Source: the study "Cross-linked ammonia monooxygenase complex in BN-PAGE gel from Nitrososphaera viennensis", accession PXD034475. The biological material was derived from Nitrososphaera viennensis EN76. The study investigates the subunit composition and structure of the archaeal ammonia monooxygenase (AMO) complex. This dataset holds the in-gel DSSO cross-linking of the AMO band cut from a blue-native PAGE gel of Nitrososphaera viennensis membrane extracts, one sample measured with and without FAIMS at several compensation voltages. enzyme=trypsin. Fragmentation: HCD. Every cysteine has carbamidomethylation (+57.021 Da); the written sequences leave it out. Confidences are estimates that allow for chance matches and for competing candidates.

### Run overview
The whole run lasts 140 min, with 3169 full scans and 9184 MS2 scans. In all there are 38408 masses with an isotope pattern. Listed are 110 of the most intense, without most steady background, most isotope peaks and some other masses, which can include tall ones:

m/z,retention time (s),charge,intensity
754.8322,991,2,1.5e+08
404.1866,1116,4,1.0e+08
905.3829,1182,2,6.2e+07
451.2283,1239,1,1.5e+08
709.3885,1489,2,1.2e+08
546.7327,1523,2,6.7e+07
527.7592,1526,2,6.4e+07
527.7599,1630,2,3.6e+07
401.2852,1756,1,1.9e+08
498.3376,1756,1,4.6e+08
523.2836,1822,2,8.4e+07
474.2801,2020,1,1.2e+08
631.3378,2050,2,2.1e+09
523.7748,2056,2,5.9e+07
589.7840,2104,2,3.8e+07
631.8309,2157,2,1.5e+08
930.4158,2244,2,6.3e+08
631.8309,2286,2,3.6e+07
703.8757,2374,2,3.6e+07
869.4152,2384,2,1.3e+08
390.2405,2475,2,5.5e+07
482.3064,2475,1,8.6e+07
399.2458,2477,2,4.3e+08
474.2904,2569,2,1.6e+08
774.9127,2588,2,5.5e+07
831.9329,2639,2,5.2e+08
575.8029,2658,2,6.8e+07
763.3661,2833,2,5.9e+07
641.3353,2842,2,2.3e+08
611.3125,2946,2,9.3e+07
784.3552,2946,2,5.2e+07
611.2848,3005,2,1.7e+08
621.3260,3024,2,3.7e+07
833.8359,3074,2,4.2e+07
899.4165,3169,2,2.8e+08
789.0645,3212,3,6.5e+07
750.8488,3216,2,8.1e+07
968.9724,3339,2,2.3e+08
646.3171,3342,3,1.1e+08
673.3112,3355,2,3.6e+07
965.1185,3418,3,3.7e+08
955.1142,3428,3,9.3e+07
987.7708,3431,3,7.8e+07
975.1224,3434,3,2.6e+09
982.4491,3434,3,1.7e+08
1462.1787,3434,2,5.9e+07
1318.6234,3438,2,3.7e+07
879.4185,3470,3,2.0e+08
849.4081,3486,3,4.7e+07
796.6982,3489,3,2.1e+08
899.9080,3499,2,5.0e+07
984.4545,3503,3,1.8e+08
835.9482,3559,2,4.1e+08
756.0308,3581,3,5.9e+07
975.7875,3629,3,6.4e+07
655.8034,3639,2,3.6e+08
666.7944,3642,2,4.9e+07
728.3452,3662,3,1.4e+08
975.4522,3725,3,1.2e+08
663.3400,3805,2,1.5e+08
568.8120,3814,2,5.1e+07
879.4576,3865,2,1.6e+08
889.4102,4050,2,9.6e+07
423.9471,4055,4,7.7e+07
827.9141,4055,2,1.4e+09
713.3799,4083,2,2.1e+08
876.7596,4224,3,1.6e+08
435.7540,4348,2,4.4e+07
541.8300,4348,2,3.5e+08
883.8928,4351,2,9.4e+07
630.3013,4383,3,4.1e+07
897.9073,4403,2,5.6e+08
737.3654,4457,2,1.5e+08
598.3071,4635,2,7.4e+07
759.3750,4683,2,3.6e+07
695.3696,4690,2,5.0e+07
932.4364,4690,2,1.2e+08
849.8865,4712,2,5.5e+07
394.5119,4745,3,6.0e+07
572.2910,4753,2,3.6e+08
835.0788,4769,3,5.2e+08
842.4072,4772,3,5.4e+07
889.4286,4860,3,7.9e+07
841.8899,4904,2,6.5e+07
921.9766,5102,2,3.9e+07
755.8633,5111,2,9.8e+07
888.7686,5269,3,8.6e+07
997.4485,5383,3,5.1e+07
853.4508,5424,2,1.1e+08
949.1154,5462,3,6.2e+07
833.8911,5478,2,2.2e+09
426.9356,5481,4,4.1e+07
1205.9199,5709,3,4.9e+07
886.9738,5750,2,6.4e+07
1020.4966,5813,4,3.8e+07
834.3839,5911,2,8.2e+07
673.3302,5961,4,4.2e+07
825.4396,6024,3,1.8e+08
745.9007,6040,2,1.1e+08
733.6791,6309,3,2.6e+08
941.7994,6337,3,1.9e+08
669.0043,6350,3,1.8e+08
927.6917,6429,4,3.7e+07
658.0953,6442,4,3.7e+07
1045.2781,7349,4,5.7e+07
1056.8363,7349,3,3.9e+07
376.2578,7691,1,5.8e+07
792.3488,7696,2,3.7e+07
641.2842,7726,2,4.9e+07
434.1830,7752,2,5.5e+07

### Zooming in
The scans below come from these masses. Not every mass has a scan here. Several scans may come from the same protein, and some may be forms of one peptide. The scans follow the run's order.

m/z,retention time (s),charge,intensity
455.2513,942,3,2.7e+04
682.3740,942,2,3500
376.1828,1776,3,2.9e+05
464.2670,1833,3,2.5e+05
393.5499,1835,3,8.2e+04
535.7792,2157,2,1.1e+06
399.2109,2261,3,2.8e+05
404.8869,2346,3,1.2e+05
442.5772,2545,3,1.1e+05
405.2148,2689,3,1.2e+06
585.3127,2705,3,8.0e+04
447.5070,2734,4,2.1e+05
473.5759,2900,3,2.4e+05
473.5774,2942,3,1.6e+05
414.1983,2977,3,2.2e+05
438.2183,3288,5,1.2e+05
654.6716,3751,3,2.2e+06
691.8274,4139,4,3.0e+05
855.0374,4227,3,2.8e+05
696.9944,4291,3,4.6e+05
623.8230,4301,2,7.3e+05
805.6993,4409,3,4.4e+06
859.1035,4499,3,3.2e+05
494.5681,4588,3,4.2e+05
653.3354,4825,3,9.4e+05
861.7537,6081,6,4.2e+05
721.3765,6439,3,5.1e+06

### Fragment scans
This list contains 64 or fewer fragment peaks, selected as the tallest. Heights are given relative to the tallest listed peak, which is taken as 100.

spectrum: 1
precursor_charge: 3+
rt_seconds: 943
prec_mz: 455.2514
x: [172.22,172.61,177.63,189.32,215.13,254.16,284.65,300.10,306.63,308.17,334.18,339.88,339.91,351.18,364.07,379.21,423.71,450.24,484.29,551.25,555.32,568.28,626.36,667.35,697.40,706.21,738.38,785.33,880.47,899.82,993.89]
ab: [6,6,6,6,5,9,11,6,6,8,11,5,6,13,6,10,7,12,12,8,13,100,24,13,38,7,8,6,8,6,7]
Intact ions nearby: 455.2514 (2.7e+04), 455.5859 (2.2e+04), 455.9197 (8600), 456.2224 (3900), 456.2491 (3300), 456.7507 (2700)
Assigned peaks: y4 = 484.29; y5 = 555.32; y6 = 626.36; y7 = 697.40; b2 = 254.16; b5 = 568.28; b5(2+) = 284.65; b6 = 667.35; b6(2+) = 334.18; b7 = 738.38; b9 = 880.47; b3-NH3 = 308.17; b5-NH3 = 551.25; internal AAAH = 351.18; internal AAHV = 379.21
Candidates, best first:
  RPAQDVAAAHVTK | high
Protein: Transcription termination factor FttA (fttA, A0A060HNU8)

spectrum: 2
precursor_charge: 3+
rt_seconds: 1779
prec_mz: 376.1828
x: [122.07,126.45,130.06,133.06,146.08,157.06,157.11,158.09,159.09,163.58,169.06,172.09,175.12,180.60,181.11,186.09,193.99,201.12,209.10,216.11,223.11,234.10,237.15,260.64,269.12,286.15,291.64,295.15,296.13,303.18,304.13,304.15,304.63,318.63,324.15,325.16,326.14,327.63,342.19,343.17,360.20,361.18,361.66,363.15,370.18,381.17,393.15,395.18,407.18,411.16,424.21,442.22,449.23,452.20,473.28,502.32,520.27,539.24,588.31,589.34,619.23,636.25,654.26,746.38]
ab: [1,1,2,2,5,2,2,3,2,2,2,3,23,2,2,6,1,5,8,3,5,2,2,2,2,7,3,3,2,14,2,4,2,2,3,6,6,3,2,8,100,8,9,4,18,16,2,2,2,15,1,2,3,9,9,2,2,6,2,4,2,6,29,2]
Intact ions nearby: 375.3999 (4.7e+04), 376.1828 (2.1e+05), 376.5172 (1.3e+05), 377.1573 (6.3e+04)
Assigned peaks: y1 = 175.12; y2 = 303.18; y3 = 360.20; y3(2+) = 180.60; y4 = 473.28; y4(2+) = 237.15; y5 = 588.31; y7 = 746.38; y8(2+) = 442.22; b3 = 381.17; b4 = 452.20; b5 = 539.24; b6 = 654.26; b6(2+) = 327.63; y1-H2O = 157.11; y1-NH3 = 158.09; y2-NH3 = 286.15; y3-H2O = 342.19; y3-NH3 = 343.17; y3-NH3(2+) = 172.09; b3-H2O = 363.15; b6-H2O = 636.25; b6-H2O(2+) = 318.63; a2 = 216.11; a4 = 424.21; parent-H2O(3+) = 370.18; internal HA-CO = 181.11; internal GQ = 186.09; internal HA = 209.10; internal HAS = 296.13; internal WH = 324.15; internal WHA = 395.18; internal HASD = 411.16; imm W = 159.09
Candidates, best first:
  GWHASDLGQR | high
Protein: LTD domain-containing protein (NVIE_025990, A0A060HP15)

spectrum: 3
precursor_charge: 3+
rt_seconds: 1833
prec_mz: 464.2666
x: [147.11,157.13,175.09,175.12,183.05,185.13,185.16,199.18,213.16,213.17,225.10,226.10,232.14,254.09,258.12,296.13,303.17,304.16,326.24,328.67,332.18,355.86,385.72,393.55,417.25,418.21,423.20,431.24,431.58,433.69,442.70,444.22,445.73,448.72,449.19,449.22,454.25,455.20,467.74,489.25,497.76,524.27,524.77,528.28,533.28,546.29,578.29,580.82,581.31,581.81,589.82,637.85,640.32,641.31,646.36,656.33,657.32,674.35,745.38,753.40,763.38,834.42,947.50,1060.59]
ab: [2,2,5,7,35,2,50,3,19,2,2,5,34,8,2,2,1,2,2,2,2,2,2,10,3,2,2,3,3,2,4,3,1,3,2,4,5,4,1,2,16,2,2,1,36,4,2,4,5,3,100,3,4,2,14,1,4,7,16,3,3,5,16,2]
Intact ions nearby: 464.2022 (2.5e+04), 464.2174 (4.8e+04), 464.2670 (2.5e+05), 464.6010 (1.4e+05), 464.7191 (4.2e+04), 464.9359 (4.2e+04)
Assigned peaks: y1 = 175.12; y2 = 232.14; y4 = 444.22; y7(2+) = 385.72; y8(2+) = 454.25; y9(2+) = 497.76; y10(2+) = 533.28; y10(3+) = 355.86; y11(2+) = 589.82; y11(3+) = 393.55; y12(2+) = 646.36; y12(3+) = 431.24; b2 = 213.16; b3 = 326.24; y6-NH3 = 640.32; y7-NH3 = 753.40; y8-NH3(2+) = 445.73; y9-NH3(2+) = 489.25; y10-H2O(2+) = 524.27; y10-NH3(2+) = 524.77; y11-H2O(2+) = 580.82; y11-NH3(2+) = 581.31; y12-NH3(2+) = 637.85; a2 = 185.16; internal LA-CO = 157.13; internal LA = 185.13; internal SH = 225.10; internal ASH = 296.13; y12(3+) iso1 = 431.58
Candidates, best first:
  VILASHLGRPDGR | high
Protein: Phosphoglycerate kinase (pgk, A0A060HG26)

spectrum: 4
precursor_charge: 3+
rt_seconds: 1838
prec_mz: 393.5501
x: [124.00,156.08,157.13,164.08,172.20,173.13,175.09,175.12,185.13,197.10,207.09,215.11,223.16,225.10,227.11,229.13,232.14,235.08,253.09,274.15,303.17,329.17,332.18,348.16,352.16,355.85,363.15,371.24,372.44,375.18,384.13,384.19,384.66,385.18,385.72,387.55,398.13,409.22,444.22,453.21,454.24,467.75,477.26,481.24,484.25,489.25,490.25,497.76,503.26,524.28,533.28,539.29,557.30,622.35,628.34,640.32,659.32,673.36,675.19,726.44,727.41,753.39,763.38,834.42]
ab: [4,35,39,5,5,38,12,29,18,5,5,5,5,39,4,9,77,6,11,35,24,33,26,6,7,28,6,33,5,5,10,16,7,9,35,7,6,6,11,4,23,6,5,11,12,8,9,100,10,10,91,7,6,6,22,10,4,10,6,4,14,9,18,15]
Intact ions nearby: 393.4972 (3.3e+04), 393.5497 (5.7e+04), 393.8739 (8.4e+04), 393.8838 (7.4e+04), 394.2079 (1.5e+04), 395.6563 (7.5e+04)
Against scan 3, the neutral mass is about 212.15 Da lighter. The peaks in common include scan 3's y1, y2, y4, y7(2+), y8(2+), y9(2+), y10(2+) and y10(3+).
Assigned peaks: y1 = 175.12; y2 = 232.14; y4 = 444.22; y6(2+) = 329.17; y7(2+) = 385.72; y8(2+) = 454.24; y8(3+) = 303.17; y9(2+) = 497.76; y9(3+) = 332.18; y10(2+) = 533.28; y10(3+) = 355.85; b2 = 185.13; b4 = 409.22; y2-NH3 = 215.11; y6-NH3 = 640.32; y7-NH3 = 753.39; y9-NH3(2+) = 489.25; y10-H2O(2+) = 524.28; a2 = 157.13; parent-H2O(3+) = 387.55; internal SH-CO = 197.10; internal SH-H2O = 207.09; internal SH = 225.10
Candidates, best first:
  LASHLGRPDGR | high
Protein: Phosphoglycerate kinase (pgk, A0A060HG26)

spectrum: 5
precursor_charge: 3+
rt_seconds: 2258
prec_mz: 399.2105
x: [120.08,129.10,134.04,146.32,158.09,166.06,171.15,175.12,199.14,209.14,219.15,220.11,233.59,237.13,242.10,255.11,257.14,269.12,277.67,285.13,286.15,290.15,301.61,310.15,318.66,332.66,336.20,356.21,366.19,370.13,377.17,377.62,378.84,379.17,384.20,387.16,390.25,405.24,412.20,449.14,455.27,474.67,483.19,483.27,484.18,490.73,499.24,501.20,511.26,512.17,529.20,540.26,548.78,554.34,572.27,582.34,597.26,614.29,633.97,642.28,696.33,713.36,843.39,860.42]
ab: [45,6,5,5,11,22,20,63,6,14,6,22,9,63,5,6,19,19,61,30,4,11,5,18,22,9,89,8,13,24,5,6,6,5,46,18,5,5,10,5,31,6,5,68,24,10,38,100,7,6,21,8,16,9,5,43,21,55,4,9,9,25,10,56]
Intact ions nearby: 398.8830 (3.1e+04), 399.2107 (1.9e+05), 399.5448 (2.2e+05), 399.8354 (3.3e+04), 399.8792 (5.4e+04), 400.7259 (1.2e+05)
Assigned peaks: y1 = 175.12; y2 = 290.15; y3 = 387.16; y4 = 501.20; y5 = 614.29; y6 = 713.36; y7 = 860.42; y8(2+) = 499.24; y9(2+) = 548.78; y9(3+) = 366.19; b2 = 199.14; b3 = 336.20; b4 = 483.27; b5 = 582.34; b7(2+) = 405.24; y1-NH3 = 158.09; y3-NH3 = 370.13; y4-H2O = 483.19; y4-NH3 = 484.18; y4-H2O(2+) = 242.10; y5-NH3 = 597.26; y6-NH3 = 696.33; y7-NH3 = 843.39; y8-NH3(2+) = 490.73; y9-NH3(2+) = 540.26; a2 = 171.15; a4 = 455.27; a5 = 554.34; internal VH-CO = 209.14; internal VH = 237.13; internal HF-CO = 257.14; internal HF = 285.13; internal VHF = 384.20; imm F = 120.08
Candidates, best first:
  VVHFVLNN[Ammonia-loss]DR | fairly high
Protein: Uncharacterized protein (NVIE_014240, A0A060HGA7)

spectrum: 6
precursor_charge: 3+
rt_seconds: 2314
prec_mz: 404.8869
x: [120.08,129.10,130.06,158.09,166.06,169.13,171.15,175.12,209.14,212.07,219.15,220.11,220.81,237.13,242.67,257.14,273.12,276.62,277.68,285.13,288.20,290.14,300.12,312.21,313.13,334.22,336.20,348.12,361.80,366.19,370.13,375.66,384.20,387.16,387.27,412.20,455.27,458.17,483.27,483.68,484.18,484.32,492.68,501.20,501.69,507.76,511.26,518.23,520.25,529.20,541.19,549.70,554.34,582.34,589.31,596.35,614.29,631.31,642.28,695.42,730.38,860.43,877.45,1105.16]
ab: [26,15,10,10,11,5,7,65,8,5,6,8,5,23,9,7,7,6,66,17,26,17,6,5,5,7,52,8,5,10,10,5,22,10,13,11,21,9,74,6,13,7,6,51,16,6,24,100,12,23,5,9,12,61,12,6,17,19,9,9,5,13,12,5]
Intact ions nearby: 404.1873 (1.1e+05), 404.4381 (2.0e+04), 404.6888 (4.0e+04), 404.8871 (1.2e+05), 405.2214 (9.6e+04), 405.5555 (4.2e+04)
Compared with scan 5, the neutral mass is about 17.03 Da heavier. The peaks in common include that scan's b3, b4, b5, y1 and y2. Moved by the same mass, divided by the ion's charge: that scan's y4 to 518.23, y5 to 631.31, y6 to 730.38, y7 to 877.45, y8(2+) to 507.76.
Assigned peaks: y1 = 175.12; y2 = 290.14; y4 = 518.23; y5 = 631.31; y6 = 730.38; y7 = 877.45; y8(2+) = 507.76; b3 = 336.20; b4 = 483.27; b5 = 582.34; b6 = 695.42; y1-NH3 = 158.09; y2-NH3 = 273.12; y3-NH3 = 387.16; y4-NH3 = 501.20; y5-NH3 = 614.29; y7-NH3 = 860.43; b9-NH3(2+) = 511.26; a2 = 171.15; a4 = 455.27; a5 = 554.34; internal VH-CO = 209.14; internal VH = 237.13; internal HF-CO = 257.14; internal HF = 285.13; internal VHF = 384.20; imm F = 120.08
Candidates, best first:
  VVHFVLNNDR | high
Protein: Uncharacterized protein (NVIE_014240, A0A060HGA7)

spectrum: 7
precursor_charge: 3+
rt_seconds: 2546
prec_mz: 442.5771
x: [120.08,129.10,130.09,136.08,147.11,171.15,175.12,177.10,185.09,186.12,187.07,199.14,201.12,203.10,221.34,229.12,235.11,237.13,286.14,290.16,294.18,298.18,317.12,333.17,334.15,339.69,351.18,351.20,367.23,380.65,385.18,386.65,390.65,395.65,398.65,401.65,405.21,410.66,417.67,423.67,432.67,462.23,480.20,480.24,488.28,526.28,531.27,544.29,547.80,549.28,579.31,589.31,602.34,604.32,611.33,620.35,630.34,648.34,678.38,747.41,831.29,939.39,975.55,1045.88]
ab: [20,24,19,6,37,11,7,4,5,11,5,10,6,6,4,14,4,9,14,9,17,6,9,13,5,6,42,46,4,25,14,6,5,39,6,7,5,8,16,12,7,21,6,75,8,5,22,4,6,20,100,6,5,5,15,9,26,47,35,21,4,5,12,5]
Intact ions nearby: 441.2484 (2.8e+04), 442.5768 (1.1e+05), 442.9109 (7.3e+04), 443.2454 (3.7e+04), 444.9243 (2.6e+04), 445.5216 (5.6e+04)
Assigned peaks: y1 = 147.11; y2 = 294.18; y3 = 351.20; y4 = 480.24; y5 = 579.31; y5(2+) = 290.16; y6 = 678.38; y6(2+) = 339.69; y9 = 975.55; y9(2+) = 488.28; b3 = 351.18; b5 = 549.28; b6 = 648.34; b7 = 747.41; y1-H2O = 129.10; y1-NH3 = 130.09; y4-H2O = 462.23; y10-H2O(2+) = 547.80; b3-H2O = 333.17; b3-NH3 = 334.15; b5-H2O = 531.27; b6-H2O = 630.34; a2 = 186.12; a6 = 620.35; internal VV-CO = 171.15; internal EG = 187.07; internal VV = 199.14; internal TV = 201.12; internal VE = 229.12; internal VH = 237.13; internal VEG = 286.14; internal PTV = 298.18; imm F = 120.08
Candidates, best first:
  NVHPTVVVEGFK | high
Protein: Archaeal thermosome (ths4, A0A060HLU1)

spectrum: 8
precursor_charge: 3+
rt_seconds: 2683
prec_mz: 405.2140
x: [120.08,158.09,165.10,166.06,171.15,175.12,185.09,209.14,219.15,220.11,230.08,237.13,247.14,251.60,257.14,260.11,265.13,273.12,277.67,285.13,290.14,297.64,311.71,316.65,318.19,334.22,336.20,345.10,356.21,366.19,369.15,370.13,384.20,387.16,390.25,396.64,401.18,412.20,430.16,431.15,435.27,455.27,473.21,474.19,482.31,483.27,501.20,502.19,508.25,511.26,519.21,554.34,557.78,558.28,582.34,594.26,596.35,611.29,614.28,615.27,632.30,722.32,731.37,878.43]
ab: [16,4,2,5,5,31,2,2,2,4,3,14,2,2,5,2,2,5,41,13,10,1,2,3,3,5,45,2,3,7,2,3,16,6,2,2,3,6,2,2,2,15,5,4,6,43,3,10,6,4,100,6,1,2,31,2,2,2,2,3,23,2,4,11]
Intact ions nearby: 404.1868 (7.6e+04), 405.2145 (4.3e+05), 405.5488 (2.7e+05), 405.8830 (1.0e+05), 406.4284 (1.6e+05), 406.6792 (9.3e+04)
Relative to scan 6, this peptide measures about 0.98 Da heavier. The peaks in common include that scan's b3, b4, b5, y1 and y2. Shifted by that mass, divided by the ion's charge: scan 6's y4 to 519.21, y5 to 632.30, y6 to 731.37, y7 to 878.43, y8(2+) to 508.25.
Assigned peaks: y1 = 175.12; y2 = 290.14; y4 = 519.21; y4(2+) = 260.11; y5 = 632.30; y5(2+) = 316.65; y6 = 731.37; y7 = 878.43; y8(2+) = 508.25; y9(2+) = 557.78; b3 = 336.20; b4 = 483.27; b5 = 582.34; y1-NH3 = 158.09; y2-NH3 = 273.12; y3-NH3 = 387.16; y4-H2O = 501.20; y4-NH3 = 502.19; y4-NH3(2+) = 251.60; y5-H2O = 614.28; y5-NH3 = 615.27; b3-H2O = 318.19; a2 = 171.15; a4 = 455.27; a5 = 554.34; internal VH-CO = 209.14; internal FV-CO = 219.15; internal N[Deamidated]N = 230.08; internal VH = 237.13; internal FV = 247.14; internal HF-CO = 257.14; internal HF = 285.13; internal N[Deamidated]ND = 345.10; internal VHF = 384.20; imm F = 120.08; y9(2+) iso1 = 558.28
Candidates, best first:
  VVHFVLN[Deamidated]NDR | low
  VVHFVLNN[Deamidated]DR | low
These differ only in where the modification sits.
Protein: Uncharacterized protein (NVIE_014240, A0A060HGA7)

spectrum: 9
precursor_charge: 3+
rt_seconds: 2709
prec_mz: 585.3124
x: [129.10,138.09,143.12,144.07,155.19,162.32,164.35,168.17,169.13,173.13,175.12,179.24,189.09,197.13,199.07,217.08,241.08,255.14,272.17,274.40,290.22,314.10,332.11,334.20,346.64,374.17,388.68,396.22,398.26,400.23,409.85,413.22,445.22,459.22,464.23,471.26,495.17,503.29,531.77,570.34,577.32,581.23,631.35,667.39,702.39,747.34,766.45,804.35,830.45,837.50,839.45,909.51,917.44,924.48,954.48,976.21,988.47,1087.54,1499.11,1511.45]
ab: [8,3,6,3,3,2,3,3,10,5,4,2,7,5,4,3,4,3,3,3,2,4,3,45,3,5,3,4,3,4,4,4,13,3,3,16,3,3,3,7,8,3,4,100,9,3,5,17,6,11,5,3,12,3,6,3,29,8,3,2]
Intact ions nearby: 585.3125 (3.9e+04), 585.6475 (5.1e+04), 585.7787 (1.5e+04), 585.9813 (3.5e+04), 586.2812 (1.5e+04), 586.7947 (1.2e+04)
Assigned peaks: y1 = 175.12; y2 = 272.17; y3 = 400.23; y5 = 570.34; y6 = 667.39; y6(2+) = 334.20; y7 = 766.45; y8 = 837.50; b6 = 747.34; b6(2+) = 374.17; b7 = 804.35; b8 = 917.44; b8(2+) = 459.22; b9 = 988.47; b10 = 1087.54; y2-NH3 = 255.14; b9-CH4SO = 924.48; internal VP-CO = 169.13; internal VP = 197.13; internal PVAQ = 396.22
Candidates, best first:
  KLNDEM[Oxidation]GIAVPVAQPR | high
Protein: DEAD-box ATP-dependent RNA helicase (NVIE_022610, A0A060HM29)

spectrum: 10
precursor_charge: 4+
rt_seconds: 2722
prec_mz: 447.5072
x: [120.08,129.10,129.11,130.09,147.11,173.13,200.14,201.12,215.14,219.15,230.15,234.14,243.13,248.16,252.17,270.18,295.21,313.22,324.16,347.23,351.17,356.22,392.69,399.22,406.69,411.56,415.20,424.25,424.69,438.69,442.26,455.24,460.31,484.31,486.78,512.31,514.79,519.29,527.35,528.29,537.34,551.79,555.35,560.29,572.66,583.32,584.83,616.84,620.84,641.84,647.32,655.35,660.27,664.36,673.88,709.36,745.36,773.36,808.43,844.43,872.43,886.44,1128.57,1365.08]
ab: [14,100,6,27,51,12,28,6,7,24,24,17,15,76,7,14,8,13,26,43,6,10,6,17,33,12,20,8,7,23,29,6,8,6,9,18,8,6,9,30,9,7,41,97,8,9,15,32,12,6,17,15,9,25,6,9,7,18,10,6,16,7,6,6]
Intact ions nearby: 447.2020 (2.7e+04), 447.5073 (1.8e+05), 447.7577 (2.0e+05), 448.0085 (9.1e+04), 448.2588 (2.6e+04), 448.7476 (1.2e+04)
Assigned peaks: y1 = 147.11; y2 = 248.16; y3 = 347.23; y4 = 460.31; y9(2+) = 486.78; y10(2+) = 560.29; y11(2+) = 616.84; y11(3+) = 411.56; y15(3+) = 572.66; b2 = 200.14; b3 = 313.22; b4 = 442.26; b5 = 555.35; b11(2+) = 620.84; b12(2+) = 664.36; y1-H2O = 129.10; y1-NH3 = 130.09; y2-H2O = 230.15; y10-CH4SO(2+) = 528.29; y11-CH4SO(2+) = 584.83; b3-H2O = 295.21; b4-H2O = 424.25; b5-H2O = 537.34; b10-H2O(2+) = 583.32; b12-H2O(2+) = 655.35; a5 = 527.35; internal SI-CO = 173.13; internal SI = 201.12; internal LE-CO = 215.14; internal LE = 243.13; internal LEL = 356.22; internal KLEL = 484.31
Candidates, best first:
  AKLELIM[Oxidation]RPDGSIVTK | high
Protein: DNA-directed RNA polymerase subunit beta (rpoB, A0A060HG39)

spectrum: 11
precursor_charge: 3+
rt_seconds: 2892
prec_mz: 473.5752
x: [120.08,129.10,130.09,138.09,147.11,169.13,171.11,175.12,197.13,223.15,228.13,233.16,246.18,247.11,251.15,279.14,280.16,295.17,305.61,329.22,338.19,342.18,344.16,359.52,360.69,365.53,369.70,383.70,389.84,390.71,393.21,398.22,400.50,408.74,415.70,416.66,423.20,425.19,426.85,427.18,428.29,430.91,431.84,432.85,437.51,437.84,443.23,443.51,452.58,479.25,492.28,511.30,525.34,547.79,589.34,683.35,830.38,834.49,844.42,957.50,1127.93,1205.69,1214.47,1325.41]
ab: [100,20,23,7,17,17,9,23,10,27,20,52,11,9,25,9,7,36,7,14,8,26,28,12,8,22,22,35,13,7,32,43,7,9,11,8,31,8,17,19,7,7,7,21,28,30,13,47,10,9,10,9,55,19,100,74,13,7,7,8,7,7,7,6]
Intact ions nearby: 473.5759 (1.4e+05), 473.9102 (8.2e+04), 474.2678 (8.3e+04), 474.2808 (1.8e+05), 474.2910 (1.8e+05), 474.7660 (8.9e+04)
Assigned peaks: y1 = 147.11; y2 = 246.18; y3 = 393.21; y4 = 492.28; y5 = 589.34; y5(2+) = 295.17; b3 = 398.22; b4 = 511.30; b6 = 683.35; b6(2+) = 342.18; b7 = 830.38; b7(2+) = 415.70; y1-H2O = 129.10; y1-NH3 = 130.09; y3-CH4SO = 329.22; y4-CH4SO = 428.29; y5-CH4SO = 525.34; y8-CH4SO = 844.42; y9-CH4SO = 957.50; a2 = 233.16; internal PV-CO = 169.13; internal IG = 171.11; internal PV = 197.13; internal IH-CO = 223.15; internal VM[Oxidation] = 247.11; internal IH = 251.15; internal M[Oxidation]PV = 344.16; internal HIGD = 423.20; internal PVM[Oxidation]V = 443.23; imm F = 120.08
Candidates, best first:
  FIHIGDM[Oxidation]PVM[Oxidation]VK | high
Protein: DNA-directed RNA polymerase subunit beta (rpoB, A0A060HG39)

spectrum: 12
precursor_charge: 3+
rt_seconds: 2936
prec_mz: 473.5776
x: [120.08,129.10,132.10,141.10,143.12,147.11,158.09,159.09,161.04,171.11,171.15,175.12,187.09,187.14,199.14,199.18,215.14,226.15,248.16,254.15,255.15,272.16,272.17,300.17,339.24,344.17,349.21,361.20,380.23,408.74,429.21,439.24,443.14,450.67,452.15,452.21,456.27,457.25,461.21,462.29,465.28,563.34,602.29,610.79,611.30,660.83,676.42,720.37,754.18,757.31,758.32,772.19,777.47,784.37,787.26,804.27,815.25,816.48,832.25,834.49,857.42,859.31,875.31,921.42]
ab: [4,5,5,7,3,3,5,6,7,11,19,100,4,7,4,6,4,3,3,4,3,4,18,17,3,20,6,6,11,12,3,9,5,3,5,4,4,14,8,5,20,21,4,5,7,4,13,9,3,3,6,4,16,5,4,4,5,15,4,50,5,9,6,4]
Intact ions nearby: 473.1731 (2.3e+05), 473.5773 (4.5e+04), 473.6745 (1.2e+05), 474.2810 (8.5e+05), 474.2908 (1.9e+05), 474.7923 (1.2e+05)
Assigned peaks: y1 = 175.12; y2 = 272.17; y6 = 784.37; y7 = 921.42; y7(2+) = 461.21; y9(2+) = 610.79; b2 = 199.14; y1-NH3 = 158.09; y2-NH3 = 255.15; y6-CH4SO = 720.37; y7-CH4SO = 857.42; y7-CH4SO(2+) = 429.21; y7-H2O(2+) = 452.21; y9-NH3(2+) = 602.29; a2 = 171.15; imm W = 159.09; y9(2+) iso1 = 611.30
Candidates, best first:
  VVWIHTM[Oxidation]YTPR | fairly high
Protein: Putative cysteine synthase (cysM1, A0A060HR66)

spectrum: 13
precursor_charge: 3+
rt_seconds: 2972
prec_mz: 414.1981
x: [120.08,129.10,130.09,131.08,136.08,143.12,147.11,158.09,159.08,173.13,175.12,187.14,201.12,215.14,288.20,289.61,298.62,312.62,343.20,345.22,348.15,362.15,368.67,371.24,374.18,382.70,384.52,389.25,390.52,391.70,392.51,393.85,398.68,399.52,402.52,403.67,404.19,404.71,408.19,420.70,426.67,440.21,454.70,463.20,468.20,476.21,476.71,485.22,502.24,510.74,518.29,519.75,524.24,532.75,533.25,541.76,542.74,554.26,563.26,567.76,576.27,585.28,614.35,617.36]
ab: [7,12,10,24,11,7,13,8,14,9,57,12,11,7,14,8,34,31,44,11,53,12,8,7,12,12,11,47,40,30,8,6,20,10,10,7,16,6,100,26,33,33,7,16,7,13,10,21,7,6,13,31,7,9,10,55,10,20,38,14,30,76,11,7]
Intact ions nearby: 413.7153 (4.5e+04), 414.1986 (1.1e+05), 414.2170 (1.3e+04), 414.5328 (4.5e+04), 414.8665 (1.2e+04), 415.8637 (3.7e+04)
Assigned peaks: y1 = 175.12; y2 = 288.20; y3 = 389.25; y4 = 518.29; y5 = 617.36; y8(2+) = 485.22; y9(2+) = 541.76; y10(2+) = 585.28; y10(3+) = 390.52; b2 = 159.08; y1-NH3 = 158.09; y3-H2O = 371.24; y8-H2O(2+) = 476.21; y8-NH3(2+) = 476.71; y9-H2O(2+) = 532.75; y9-NH3(2+) = 533.25; y10-H2O(2+) = 576.27; a2 = 131.08; parent-H2O(3+) = 408.19; internal SL-CO = 173.13; internal TL-CO = 187.14; internal SL = 201.12; internal TL = 215.14
Candidates, best first:
  ASLEGQVETLR and a calcium ion in place of two protons (+37.947 Da), position not fixed by the fragments | fairly high
Protein: Multifunctional fusion protein (rpoA, A0A060HJ87)

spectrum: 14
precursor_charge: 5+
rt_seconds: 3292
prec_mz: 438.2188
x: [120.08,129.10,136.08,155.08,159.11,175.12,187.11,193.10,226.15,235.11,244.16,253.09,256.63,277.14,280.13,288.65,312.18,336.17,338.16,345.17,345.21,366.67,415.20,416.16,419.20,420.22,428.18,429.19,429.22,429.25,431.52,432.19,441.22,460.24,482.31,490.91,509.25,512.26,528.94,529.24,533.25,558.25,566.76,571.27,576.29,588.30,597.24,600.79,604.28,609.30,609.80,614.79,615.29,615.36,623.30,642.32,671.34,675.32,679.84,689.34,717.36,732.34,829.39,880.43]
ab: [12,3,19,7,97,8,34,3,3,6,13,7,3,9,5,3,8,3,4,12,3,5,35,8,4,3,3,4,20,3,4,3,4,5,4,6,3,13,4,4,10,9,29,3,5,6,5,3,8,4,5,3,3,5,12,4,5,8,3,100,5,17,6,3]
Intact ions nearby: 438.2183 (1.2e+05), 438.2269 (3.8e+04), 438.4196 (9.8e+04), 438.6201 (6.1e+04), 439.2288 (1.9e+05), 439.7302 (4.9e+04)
Assigned peaks: y1 = 175.12; y2 = 312.18; y3 = 441.22; y4 = 512.26; y4(2+) = 256.63; y5 = 675.32; y5(2+) = 338.16; y6 = 732.34; y6(2+) = 366.67; y7 = 829.39; y7(2+) = 415.20; y7(3+) = 277.14; y12(3+) = 490.91; b3 = 419.20; b4 = 533.25; b5 = 604.28; b6 = 717.36; b7 = 880.43; b8(2+) = 509.25; b9(2+) = 566.76; b10(2+) = 623.30; b11(2+) = 679.84; b9-NH3(2+) = 558.25; b10-NH3(2+) = 614.79; b11-NH3(2+) = 671.34; a5 = 576.29; internal YHD = 416.16; internal IYHD = 529.24; imm F = 120.08; imm Y = 136.08; b10-NH3(2+) iso1 = 615.29
Candidates, best first:
  FRDNAIYHDILPGYAEHR | high
Protein: Anhydromevalonate phosphate decarboxylase (NVIE_013060, A0A060HPR1)

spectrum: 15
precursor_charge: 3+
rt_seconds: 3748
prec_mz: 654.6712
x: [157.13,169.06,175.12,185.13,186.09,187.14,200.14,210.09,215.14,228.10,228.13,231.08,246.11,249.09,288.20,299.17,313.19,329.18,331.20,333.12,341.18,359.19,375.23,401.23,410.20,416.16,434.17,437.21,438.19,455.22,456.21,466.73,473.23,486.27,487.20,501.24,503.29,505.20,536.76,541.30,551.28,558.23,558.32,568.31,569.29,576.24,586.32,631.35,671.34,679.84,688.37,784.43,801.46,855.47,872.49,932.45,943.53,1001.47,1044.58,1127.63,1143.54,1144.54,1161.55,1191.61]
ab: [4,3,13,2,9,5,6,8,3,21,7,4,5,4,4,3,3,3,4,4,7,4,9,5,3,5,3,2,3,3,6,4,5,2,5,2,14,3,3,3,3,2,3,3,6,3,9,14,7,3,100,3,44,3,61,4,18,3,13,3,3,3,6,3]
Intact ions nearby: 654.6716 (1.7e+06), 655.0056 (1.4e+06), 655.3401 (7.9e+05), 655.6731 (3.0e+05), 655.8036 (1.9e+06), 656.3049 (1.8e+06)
Assigned peaks: y1 = 175.12; y2 = 288.20; y3 = 375.23; y4 = 503.29; y5 = 631.35; y6 = 688.37; y7 = 801.46; y7(2+) = 401.23; y8 = 872.49; y9 = 943.53; y10 = 1044.58; y11 = 1191.61; b3 = 246.11; b4 = 359.19; b5 = 473.23; b6 = 586.32; b12 = 1161.55; y4-NH3 = 486.27; y6-NH3 = 671.34; y7-NH3 = 784.43; y8-NH3 = 855.47; y13-H2O(2+) = 679.84; b3-H2O = 228.10; b4-H2O = 341.18; b5-H2O = 455.22; b5-NH3 = 456.21; b6-H2O = 568.31; b6-NH3 = 569.29; b10-H2O = 1001.47; b12-H2O = 1143.54; b12-NH3 = 1144.54; a4 = 331.20; a6 = 558.32; internal AL-CO = 157.13; internal AL = 185.13; internal GQ = 186.09; internal TL-CO = 187.14; internal LN-CO = 200.14; internal TL = 215.14; internal LN = 228.13; internal M[Oxidation]T-H2O = 231.08; internal M[Oxidation]T = 249.09; internal IGQ = 299.17; internal AALG = 313.19; internal TLN = 329.18; internal GQM[Oxidation] = 333.12; internal GQM[Oxidation]T = 434.17
Candidates, best first:
  GSTLNIGQM[Oxidation]TAALGQQSIR | high
Protein: Multifunctional fusion protein (rpoA, A0A060HJ87)

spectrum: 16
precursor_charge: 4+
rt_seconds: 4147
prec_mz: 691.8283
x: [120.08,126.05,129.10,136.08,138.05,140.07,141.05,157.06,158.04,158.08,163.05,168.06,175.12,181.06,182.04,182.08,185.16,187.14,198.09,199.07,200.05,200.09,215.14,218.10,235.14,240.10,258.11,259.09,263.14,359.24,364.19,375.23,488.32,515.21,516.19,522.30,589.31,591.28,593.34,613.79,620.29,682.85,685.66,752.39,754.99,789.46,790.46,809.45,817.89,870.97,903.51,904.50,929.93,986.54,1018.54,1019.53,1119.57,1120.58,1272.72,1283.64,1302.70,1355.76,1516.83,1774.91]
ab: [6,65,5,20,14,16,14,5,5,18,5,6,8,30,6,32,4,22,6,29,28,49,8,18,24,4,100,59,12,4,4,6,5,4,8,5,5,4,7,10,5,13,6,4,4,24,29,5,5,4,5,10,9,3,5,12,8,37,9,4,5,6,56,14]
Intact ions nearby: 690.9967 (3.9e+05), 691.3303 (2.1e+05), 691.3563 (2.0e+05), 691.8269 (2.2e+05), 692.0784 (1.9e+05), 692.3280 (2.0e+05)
Assigned peaks: none made
Candidates, best first: unassigned

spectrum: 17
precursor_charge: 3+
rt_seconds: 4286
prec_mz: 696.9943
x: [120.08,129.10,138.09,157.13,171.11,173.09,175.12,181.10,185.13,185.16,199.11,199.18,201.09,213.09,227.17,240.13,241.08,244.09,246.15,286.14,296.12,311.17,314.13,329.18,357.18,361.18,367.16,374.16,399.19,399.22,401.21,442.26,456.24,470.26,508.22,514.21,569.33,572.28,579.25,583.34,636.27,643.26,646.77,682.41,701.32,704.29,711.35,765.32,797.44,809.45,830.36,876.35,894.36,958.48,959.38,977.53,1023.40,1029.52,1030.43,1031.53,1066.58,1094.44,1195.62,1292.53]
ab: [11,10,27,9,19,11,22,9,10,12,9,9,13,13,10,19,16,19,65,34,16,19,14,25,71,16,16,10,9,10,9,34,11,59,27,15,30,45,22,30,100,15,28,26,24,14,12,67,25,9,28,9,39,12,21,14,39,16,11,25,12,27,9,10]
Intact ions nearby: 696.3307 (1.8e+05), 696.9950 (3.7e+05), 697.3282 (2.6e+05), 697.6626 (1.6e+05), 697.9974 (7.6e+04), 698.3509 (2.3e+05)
Assigned peaks: y1 = 175.12; y2 = 246.15; y3 = 361.18; y3(2+) = 181.10; y4 = 508.22; y5 = 579.25; y6 = 636.27; y7 = 765.32; y8 = 894.36; y9 = 1023.40; y10 = 1094.44; y12 = 1292.53; y12(2+) = 646.77; y13(2+) = 704.29; b2 = 171.11; b3 = 286.14; b4 = 357.18; b5 = 470.26; b6 = 583.34; b7 = 682.41; b8 = 797.44; b11 = 1066.58; b12 = 1195.62; y6-CH4SO = 572.28; y7-CH4SO = 701.32; y7-H2O(2+) = 374.16; y8-CH4SO = 830.36; y8-H2O = 876.35; y10-CH4SO = 1030.43; b10-H2O = 977.53; a4 = 329.18; a5 = 442.26; internal AI-CO = 157.13; internal TA = 173.09; internal AI = 185.13; internal PT = 199.11; internal IL-CO = 199.18; internal AE = 201.09; internal DP = 213.09; internal IL = 227.17; internal GDA = 244.09; internal DPT-H2O = 296.12; internal DPT = 314.13; internal PTAE = 399.19
Candidates, best first:
  IGDAILVDPTAEEEGAM[Oxidation]DAR | high
Protein: Exosome complex component Rrp42 (ecx2, A0A060HBQ2)

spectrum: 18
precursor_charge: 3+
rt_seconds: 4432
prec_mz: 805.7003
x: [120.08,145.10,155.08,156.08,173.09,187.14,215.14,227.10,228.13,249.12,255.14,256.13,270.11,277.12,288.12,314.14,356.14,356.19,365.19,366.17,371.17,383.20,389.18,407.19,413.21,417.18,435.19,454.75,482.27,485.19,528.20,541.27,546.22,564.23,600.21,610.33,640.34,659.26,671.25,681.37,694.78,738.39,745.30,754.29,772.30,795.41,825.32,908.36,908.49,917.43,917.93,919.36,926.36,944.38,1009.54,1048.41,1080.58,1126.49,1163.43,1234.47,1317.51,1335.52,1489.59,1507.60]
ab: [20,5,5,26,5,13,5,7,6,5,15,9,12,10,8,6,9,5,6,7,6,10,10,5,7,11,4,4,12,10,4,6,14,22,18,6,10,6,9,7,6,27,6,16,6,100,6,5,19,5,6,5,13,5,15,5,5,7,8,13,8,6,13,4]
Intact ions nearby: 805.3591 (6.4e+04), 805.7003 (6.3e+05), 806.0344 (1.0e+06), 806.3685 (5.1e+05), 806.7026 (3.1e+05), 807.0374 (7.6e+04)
Assigned peaks: y1 = 156.08; y2 = 255.14; y3 = 383.20; y4 = 482.27; y5 = 610.33; y6 = 681.37; y7 = 738.39; y8 = 795.41; y9 = 908.49; y9(2+) = 454.75; y10 = 1009.54; y11 = 1080.58; b3 = 288.12; b4 = 435.19; b5 = 564.23; b8 = 919.36; b9 = 1048.41; b10 = 1163.43; b11 = 1234.47; b12 = 1335.52; b14 = 1507.60; y3-H2O = 365.19; y3-NH3 = 366.17; y18-H2O(2+) = 917.43; y18-NH3(2+) = 917.93; b3-H2O = 270.11; b4-H2O = 417.18; b5-H2O = 546.22; b12-H2O = 1317.51; b14-H2O = 1489.59; a4 = 407.19; internal AT-CO = 145.10; internal AT-H2O = 155.08; internal AT = 173.09; internal TI-CO = 187.14; internal TI = 215.14; internal EP = 227.10; internal QV = 228.13; internal TF = 249.12; internal FE = 277.12; internal GGAQ = 314.14; internal EPE = 356.14; internal QVQ = 356.19; internal EPEE = 485.19; internal PEEED = 600.21; internal PEEEDA = 671.25; imm F = 120.08
Candidates, best first:
  EGTFEPEEEDATATIGGAQVQVH | high
Protein: Uncharacterized protein (NVIE_001500, A0A060HFG1)

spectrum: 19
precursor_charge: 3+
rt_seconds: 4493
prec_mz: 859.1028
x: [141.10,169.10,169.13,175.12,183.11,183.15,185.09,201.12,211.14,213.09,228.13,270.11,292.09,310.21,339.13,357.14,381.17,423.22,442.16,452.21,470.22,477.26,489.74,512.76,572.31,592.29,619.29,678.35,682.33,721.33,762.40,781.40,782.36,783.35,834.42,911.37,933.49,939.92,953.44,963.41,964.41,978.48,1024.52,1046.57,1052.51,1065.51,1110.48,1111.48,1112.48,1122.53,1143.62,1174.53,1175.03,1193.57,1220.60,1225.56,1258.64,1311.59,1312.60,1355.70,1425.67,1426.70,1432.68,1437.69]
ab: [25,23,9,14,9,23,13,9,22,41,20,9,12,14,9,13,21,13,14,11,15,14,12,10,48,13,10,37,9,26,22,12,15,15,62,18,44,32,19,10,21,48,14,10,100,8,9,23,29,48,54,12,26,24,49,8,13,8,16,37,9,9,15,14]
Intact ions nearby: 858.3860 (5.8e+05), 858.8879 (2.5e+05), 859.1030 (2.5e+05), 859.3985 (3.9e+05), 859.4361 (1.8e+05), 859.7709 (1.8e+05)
Assigned peaks: y4 = 477.26; y5 = 592.29; y6 = 721.33; y7 = 834.42; y8 = 933.49; y9 = 1046.57; y10 = 1143.62; y10(2+) = 572.31; y11 = 1258.64; y12 = 1355.70; y12(2+) = 678.35; y14(2+) = 762.40; b6 = 682.33; b7 = 781.40; b9 = 953.44; b10 = 1052.51; b12 = 1220.60; b14 = 1432.68; a10 = 1024.52; internal PA-CO = 141.10; internal PA = 169.10; internal PL-CO = 183.15; internal PD-CO = 185.09; internal PL = 211.14; internal PD = 213.09; internal PLV = 310.21; internal PAPD = 381.17; internal PDPL = 423.22
Candidates, best first:
  GPYQVHVDGVPAPDPLVIEDTQTK | high
Protein: Uncharacterized protein (NVIE_020230, A0A060HM78)
Probably mixed in: INPDGSIPDDNPFAGSPVYSYGHR/3 at m/z 859.06, with y1 = 175.12; b2 = 228.13; y5 = 619.29; y6 = 782.36; y8 = 978.48; y9 = 1065.51; y10 = 1122.53; y11 = 1193.57; y13 = 1437.69

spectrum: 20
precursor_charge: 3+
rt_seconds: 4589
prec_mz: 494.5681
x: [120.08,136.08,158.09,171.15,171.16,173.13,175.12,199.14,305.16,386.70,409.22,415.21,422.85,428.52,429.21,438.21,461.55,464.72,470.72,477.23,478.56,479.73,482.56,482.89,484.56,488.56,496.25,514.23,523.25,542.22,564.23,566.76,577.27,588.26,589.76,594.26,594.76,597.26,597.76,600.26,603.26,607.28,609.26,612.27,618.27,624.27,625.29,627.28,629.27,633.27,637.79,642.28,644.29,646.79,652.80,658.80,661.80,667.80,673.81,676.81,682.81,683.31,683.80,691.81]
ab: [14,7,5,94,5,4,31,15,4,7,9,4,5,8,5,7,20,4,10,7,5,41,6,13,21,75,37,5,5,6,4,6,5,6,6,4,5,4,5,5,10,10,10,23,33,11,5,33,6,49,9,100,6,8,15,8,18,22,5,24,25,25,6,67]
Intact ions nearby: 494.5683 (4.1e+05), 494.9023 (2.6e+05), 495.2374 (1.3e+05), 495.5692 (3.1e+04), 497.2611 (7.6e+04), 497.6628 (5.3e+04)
Assigned peaks: y1 = 175.12; y3 = 409.22; y4 = 496.25; y9(2+) = 542.22; y11(2+) = 642.28; y11(3+) = 428.52; y12(2+) = 691.81; y12(3+) = 461.55; b2 = 199.14; y1-NH3 = 158.09; y2-NH3 = 305.16; y10-H2O(2+) = 589.76; y11-H2O(2+) = 633.27; y12-H2O(2+) = 682.81; a2 = 171.15; parent-H2O(3+) = 488.56; imm F = 120.08; imm Y = 136.08; y12-H2O(2+) iso1 = 683.31
Candidates, best first:
  VVSIYSLGESSFR, carrying a calcium ion in place of two protons (+37.947 Da) at an undetermined site | fairly high
Protein: Uncharacterized protein (NVIE_001500, A0A060HFG1)

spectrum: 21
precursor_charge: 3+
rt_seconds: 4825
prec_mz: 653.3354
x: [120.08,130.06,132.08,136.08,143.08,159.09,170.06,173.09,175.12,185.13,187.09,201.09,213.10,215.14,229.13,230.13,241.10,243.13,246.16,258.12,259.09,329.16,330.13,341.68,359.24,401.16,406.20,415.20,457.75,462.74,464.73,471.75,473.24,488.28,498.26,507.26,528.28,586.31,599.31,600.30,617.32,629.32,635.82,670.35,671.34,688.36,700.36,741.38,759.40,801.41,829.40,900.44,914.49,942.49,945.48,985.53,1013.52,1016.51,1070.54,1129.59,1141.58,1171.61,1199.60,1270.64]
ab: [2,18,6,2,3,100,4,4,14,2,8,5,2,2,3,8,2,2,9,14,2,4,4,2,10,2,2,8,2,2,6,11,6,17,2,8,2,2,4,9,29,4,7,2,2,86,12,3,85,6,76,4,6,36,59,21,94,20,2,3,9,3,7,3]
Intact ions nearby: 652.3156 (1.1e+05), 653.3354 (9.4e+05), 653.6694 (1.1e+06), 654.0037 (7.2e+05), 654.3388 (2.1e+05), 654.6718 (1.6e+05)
Assigned peaks: y1 = 175.12; y2 = 246.16; y3 = 359.24; y4 = 488.28; y5 = 617.32; y6 = 688.36; y7 = 759.40; y8 = 945.48; y8(2+) = 473.24; y9 = 1016.51; y10 = 1129.59; b4 = 528.28; b5 = 629.32; b6 = 700.36; b7 = 829.40; b7(2+) = 415.20; b8 = 942.49; b8(2+) = 471.75; b9 = 1013.52; b9(2+) = 507.26; b10 = 1199.60; b10(2+) = 600.30; b11 = 1270.64; b11(2+) = 635.82; b12(2+) = 671.34; y2-NH3 = 229.13; y5-H2O = 599.31; y6-H2O = 670.35; y7-H2O = 741.38; y8-NH3(2+) = 464.73; b6-H2O(2+) = 341.68; b7-H2O(2+) = 406.20; b8-H2O(2+) = 462.74; b9-H2O(2+) = 498.26; a7 = 801.41; a8 = 914.49; a9 = 985.53; a10 = 1171.61; internal AA = 143.08; internal TA = 173.09; internal LA = 185.13; internal AE = 201.09; internal EL-CO = 215.14; internal AW-CO = 230.13; internal EL = 243.13; internal AW = 258.12; internal EE = 259.09; internal AWA = 329.16; internal AEE = 330.13; internal AAEE = 401.16; imm W = 159.09
Candidates, best first:
  LREETAELAWAAEEIAR | high
Protein: histidine kinase (NVIE_001570, A0A060HME2)

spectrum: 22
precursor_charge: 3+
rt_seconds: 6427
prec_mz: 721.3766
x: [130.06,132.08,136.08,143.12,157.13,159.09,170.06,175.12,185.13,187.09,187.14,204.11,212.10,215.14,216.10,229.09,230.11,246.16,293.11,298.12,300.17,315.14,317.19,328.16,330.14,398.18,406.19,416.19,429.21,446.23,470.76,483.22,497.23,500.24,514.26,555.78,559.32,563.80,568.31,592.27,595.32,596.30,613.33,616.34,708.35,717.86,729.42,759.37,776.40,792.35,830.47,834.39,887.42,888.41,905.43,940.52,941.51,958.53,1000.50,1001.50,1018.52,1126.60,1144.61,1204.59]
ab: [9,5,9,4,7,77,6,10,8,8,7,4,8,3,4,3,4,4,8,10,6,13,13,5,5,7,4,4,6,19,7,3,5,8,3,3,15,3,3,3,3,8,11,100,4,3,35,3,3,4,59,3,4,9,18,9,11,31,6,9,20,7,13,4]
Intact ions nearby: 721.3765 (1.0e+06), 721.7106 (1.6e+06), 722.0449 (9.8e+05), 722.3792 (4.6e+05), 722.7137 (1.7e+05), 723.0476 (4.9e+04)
Assigned peaks: y1 = 175.12; y2 = 246.16; y3 = 317.19; y4 = 446.23; y5 = 559.32; y6 = 616.34; y7 = 729.42; y8 = 830.47; y9 = 958.53; y10 = 1144.61; b2 = 185.13; b5 = 514.26; b6 = 613.33; b7 = 776.40; b8 = 905.43; b9 = 1018.52; b10 = 1204.59; y4-NH3 = 429.21; y9-H2O = 940.52; y9-NH3 = 941.51; y9-H2O(2+) = 470.76; y10-H2O = 1126.60; y10-H2O(2+) = 563.80; b5-NH3 = 497.23; b6-H2O = 595.32; b6-NH3 = 596.30; b7-NH3 = 759.37; b8-H2O = 887.42; b8-NH3 = 888.41; b9-H2O = 1000.50; b9-NH3 = 1001.50; a2 = 157.13; internal TL-CO = 187.14; internal QT-H2O = 212.10; internal TL = 215.14; internal TN = 216.10; internal NN = 229.09; internal QT = 230.11; internal YE = 293.11; internal IW = 300.17; internal WQ = 315.14; internal NNV = 328.16; internal TNN = 330.14; internal WQT-H2O = 398.18; internal YEI = 406.19; internal WQT = 416.19; internal YEIW = 592.27; imm Y = 136.08; imm W = 159.09
Candidates, best first:
  IATNNVYEIWQTLGIEAAR | high
Protein: Multifunctional fusion protein (rpoA, A0A060HJ87)

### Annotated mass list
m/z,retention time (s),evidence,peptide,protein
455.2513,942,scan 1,RPAQDVAAAHVTK,fttA
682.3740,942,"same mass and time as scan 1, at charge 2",RPAQDVAAAHVTK,fttA
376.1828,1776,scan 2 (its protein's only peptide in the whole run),GWHASDLGQR,LTD domain-containing protein (A0A060HP15) (rests on one peptide)
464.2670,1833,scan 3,VILASHLGRPDGR,pgk
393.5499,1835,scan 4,LASHLGRPDGR,pgk
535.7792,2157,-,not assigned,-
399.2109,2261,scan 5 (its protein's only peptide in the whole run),VVHFVLNN[Ammonia-loss]DR,Uncharacterized protein (A0A060HGA7) (rests on one peptide)
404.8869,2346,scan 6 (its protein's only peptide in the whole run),VVHFVLNNDR,Uncharacterized protein (A0A060HGA7) (rests on one peptide)
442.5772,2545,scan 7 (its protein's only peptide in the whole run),NVHPTVVVEGFK,ths4 (rests on one peptide)
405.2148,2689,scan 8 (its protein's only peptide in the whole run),VVHFVLN[Deamidated]NDR (site uncertain),Uncharacterized protein (A0A060HGA7) (rests on one peptide)
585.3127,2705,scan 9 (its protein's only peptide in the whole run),KLNDEM[Oxidation]GIAVPVAQPR,DEAD-box ATP-dependent RNA helicase (A0A060HM29) (rests on one peptide)
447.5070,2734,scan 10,AKLELIM[Oxidation]RPDGSIVTK,rpoB
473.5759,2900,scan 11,FIHIGDM[Oxidation]PVM[Oxidation]VK,rpoB
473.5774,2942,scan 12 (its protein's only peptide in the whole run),VVWIHTM[Oxidation]YTPR,cysM1 (rests on one peptide)
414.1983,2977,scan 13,"ASLEGQVETLR, carrying a calcium ion in place of two protons (+37.947 Da) at an undetermined site",rpoA
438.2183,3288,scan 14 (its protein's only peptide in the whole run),FRDNAIYHDILPGYAEHR,Anhydromevalonate phosphate decarboxylase (A0A060HPR1) (rests on one peptide)
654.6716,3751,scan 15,GSTLNIGQM[Oxidation]TAALGQQSIR,rpoA
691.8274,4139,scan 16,not assigned,-
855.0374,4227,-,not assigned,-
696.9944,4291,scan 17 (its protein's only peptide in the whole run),IGDAILVDPTAEEEGAM[Oxidation]DAR,ecx2 (rests on one peptide)
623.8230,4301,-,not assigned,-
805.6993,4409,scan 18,EGTFEPEEEDATATIGGAQVQVH,Uncharacterized protein (A0A060HFG1)
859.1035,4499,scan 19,GPYQVHVDGVPAPDPLVIEDTQTK,Uncharacterized protein (A0A060HM78)
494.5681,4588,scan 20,"VVSIYSLGESSFR plus a calcium ion in place of two protons (+37.947 Da), site not determined",Uncharacterized protein (A0A060HFG1)
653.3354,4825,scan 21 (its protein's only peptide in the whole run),LREETAELAWAAEEIAR,histidine kinase (A0A060HME2) (rests on one peptide)
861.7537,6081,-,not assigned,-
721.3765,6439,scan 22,IATNNVYEIWQTLGIEAAR,rpoA

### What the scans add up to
- Scans 3 and 4: 2 peptides of Phosphoglycerate kinase (pgk, A0A060HG26). These scans cover residues 57-69 of its 402 residues.
- Scans 10 and 11: 2 peptides of DNA-directed RNA polymerase subunit beta (rpoB, A0A060HG39). These scans cover residues 81-92 and 166-181 of its 1085 residues.
- Scans 13, 15 and 22: 3 peptides of Multifunctional fusion protein (rpoA, A0A060HJ87). These scans cover residues 785-803, 1195-1213 and 1280-1290 of its 1322 residues.
- Scans 18 and 20: 2 peptides of Uncharacterized protein (NVIE_001500, A0A060HFG1). These scans cover residues 249-284 of its 353 residues.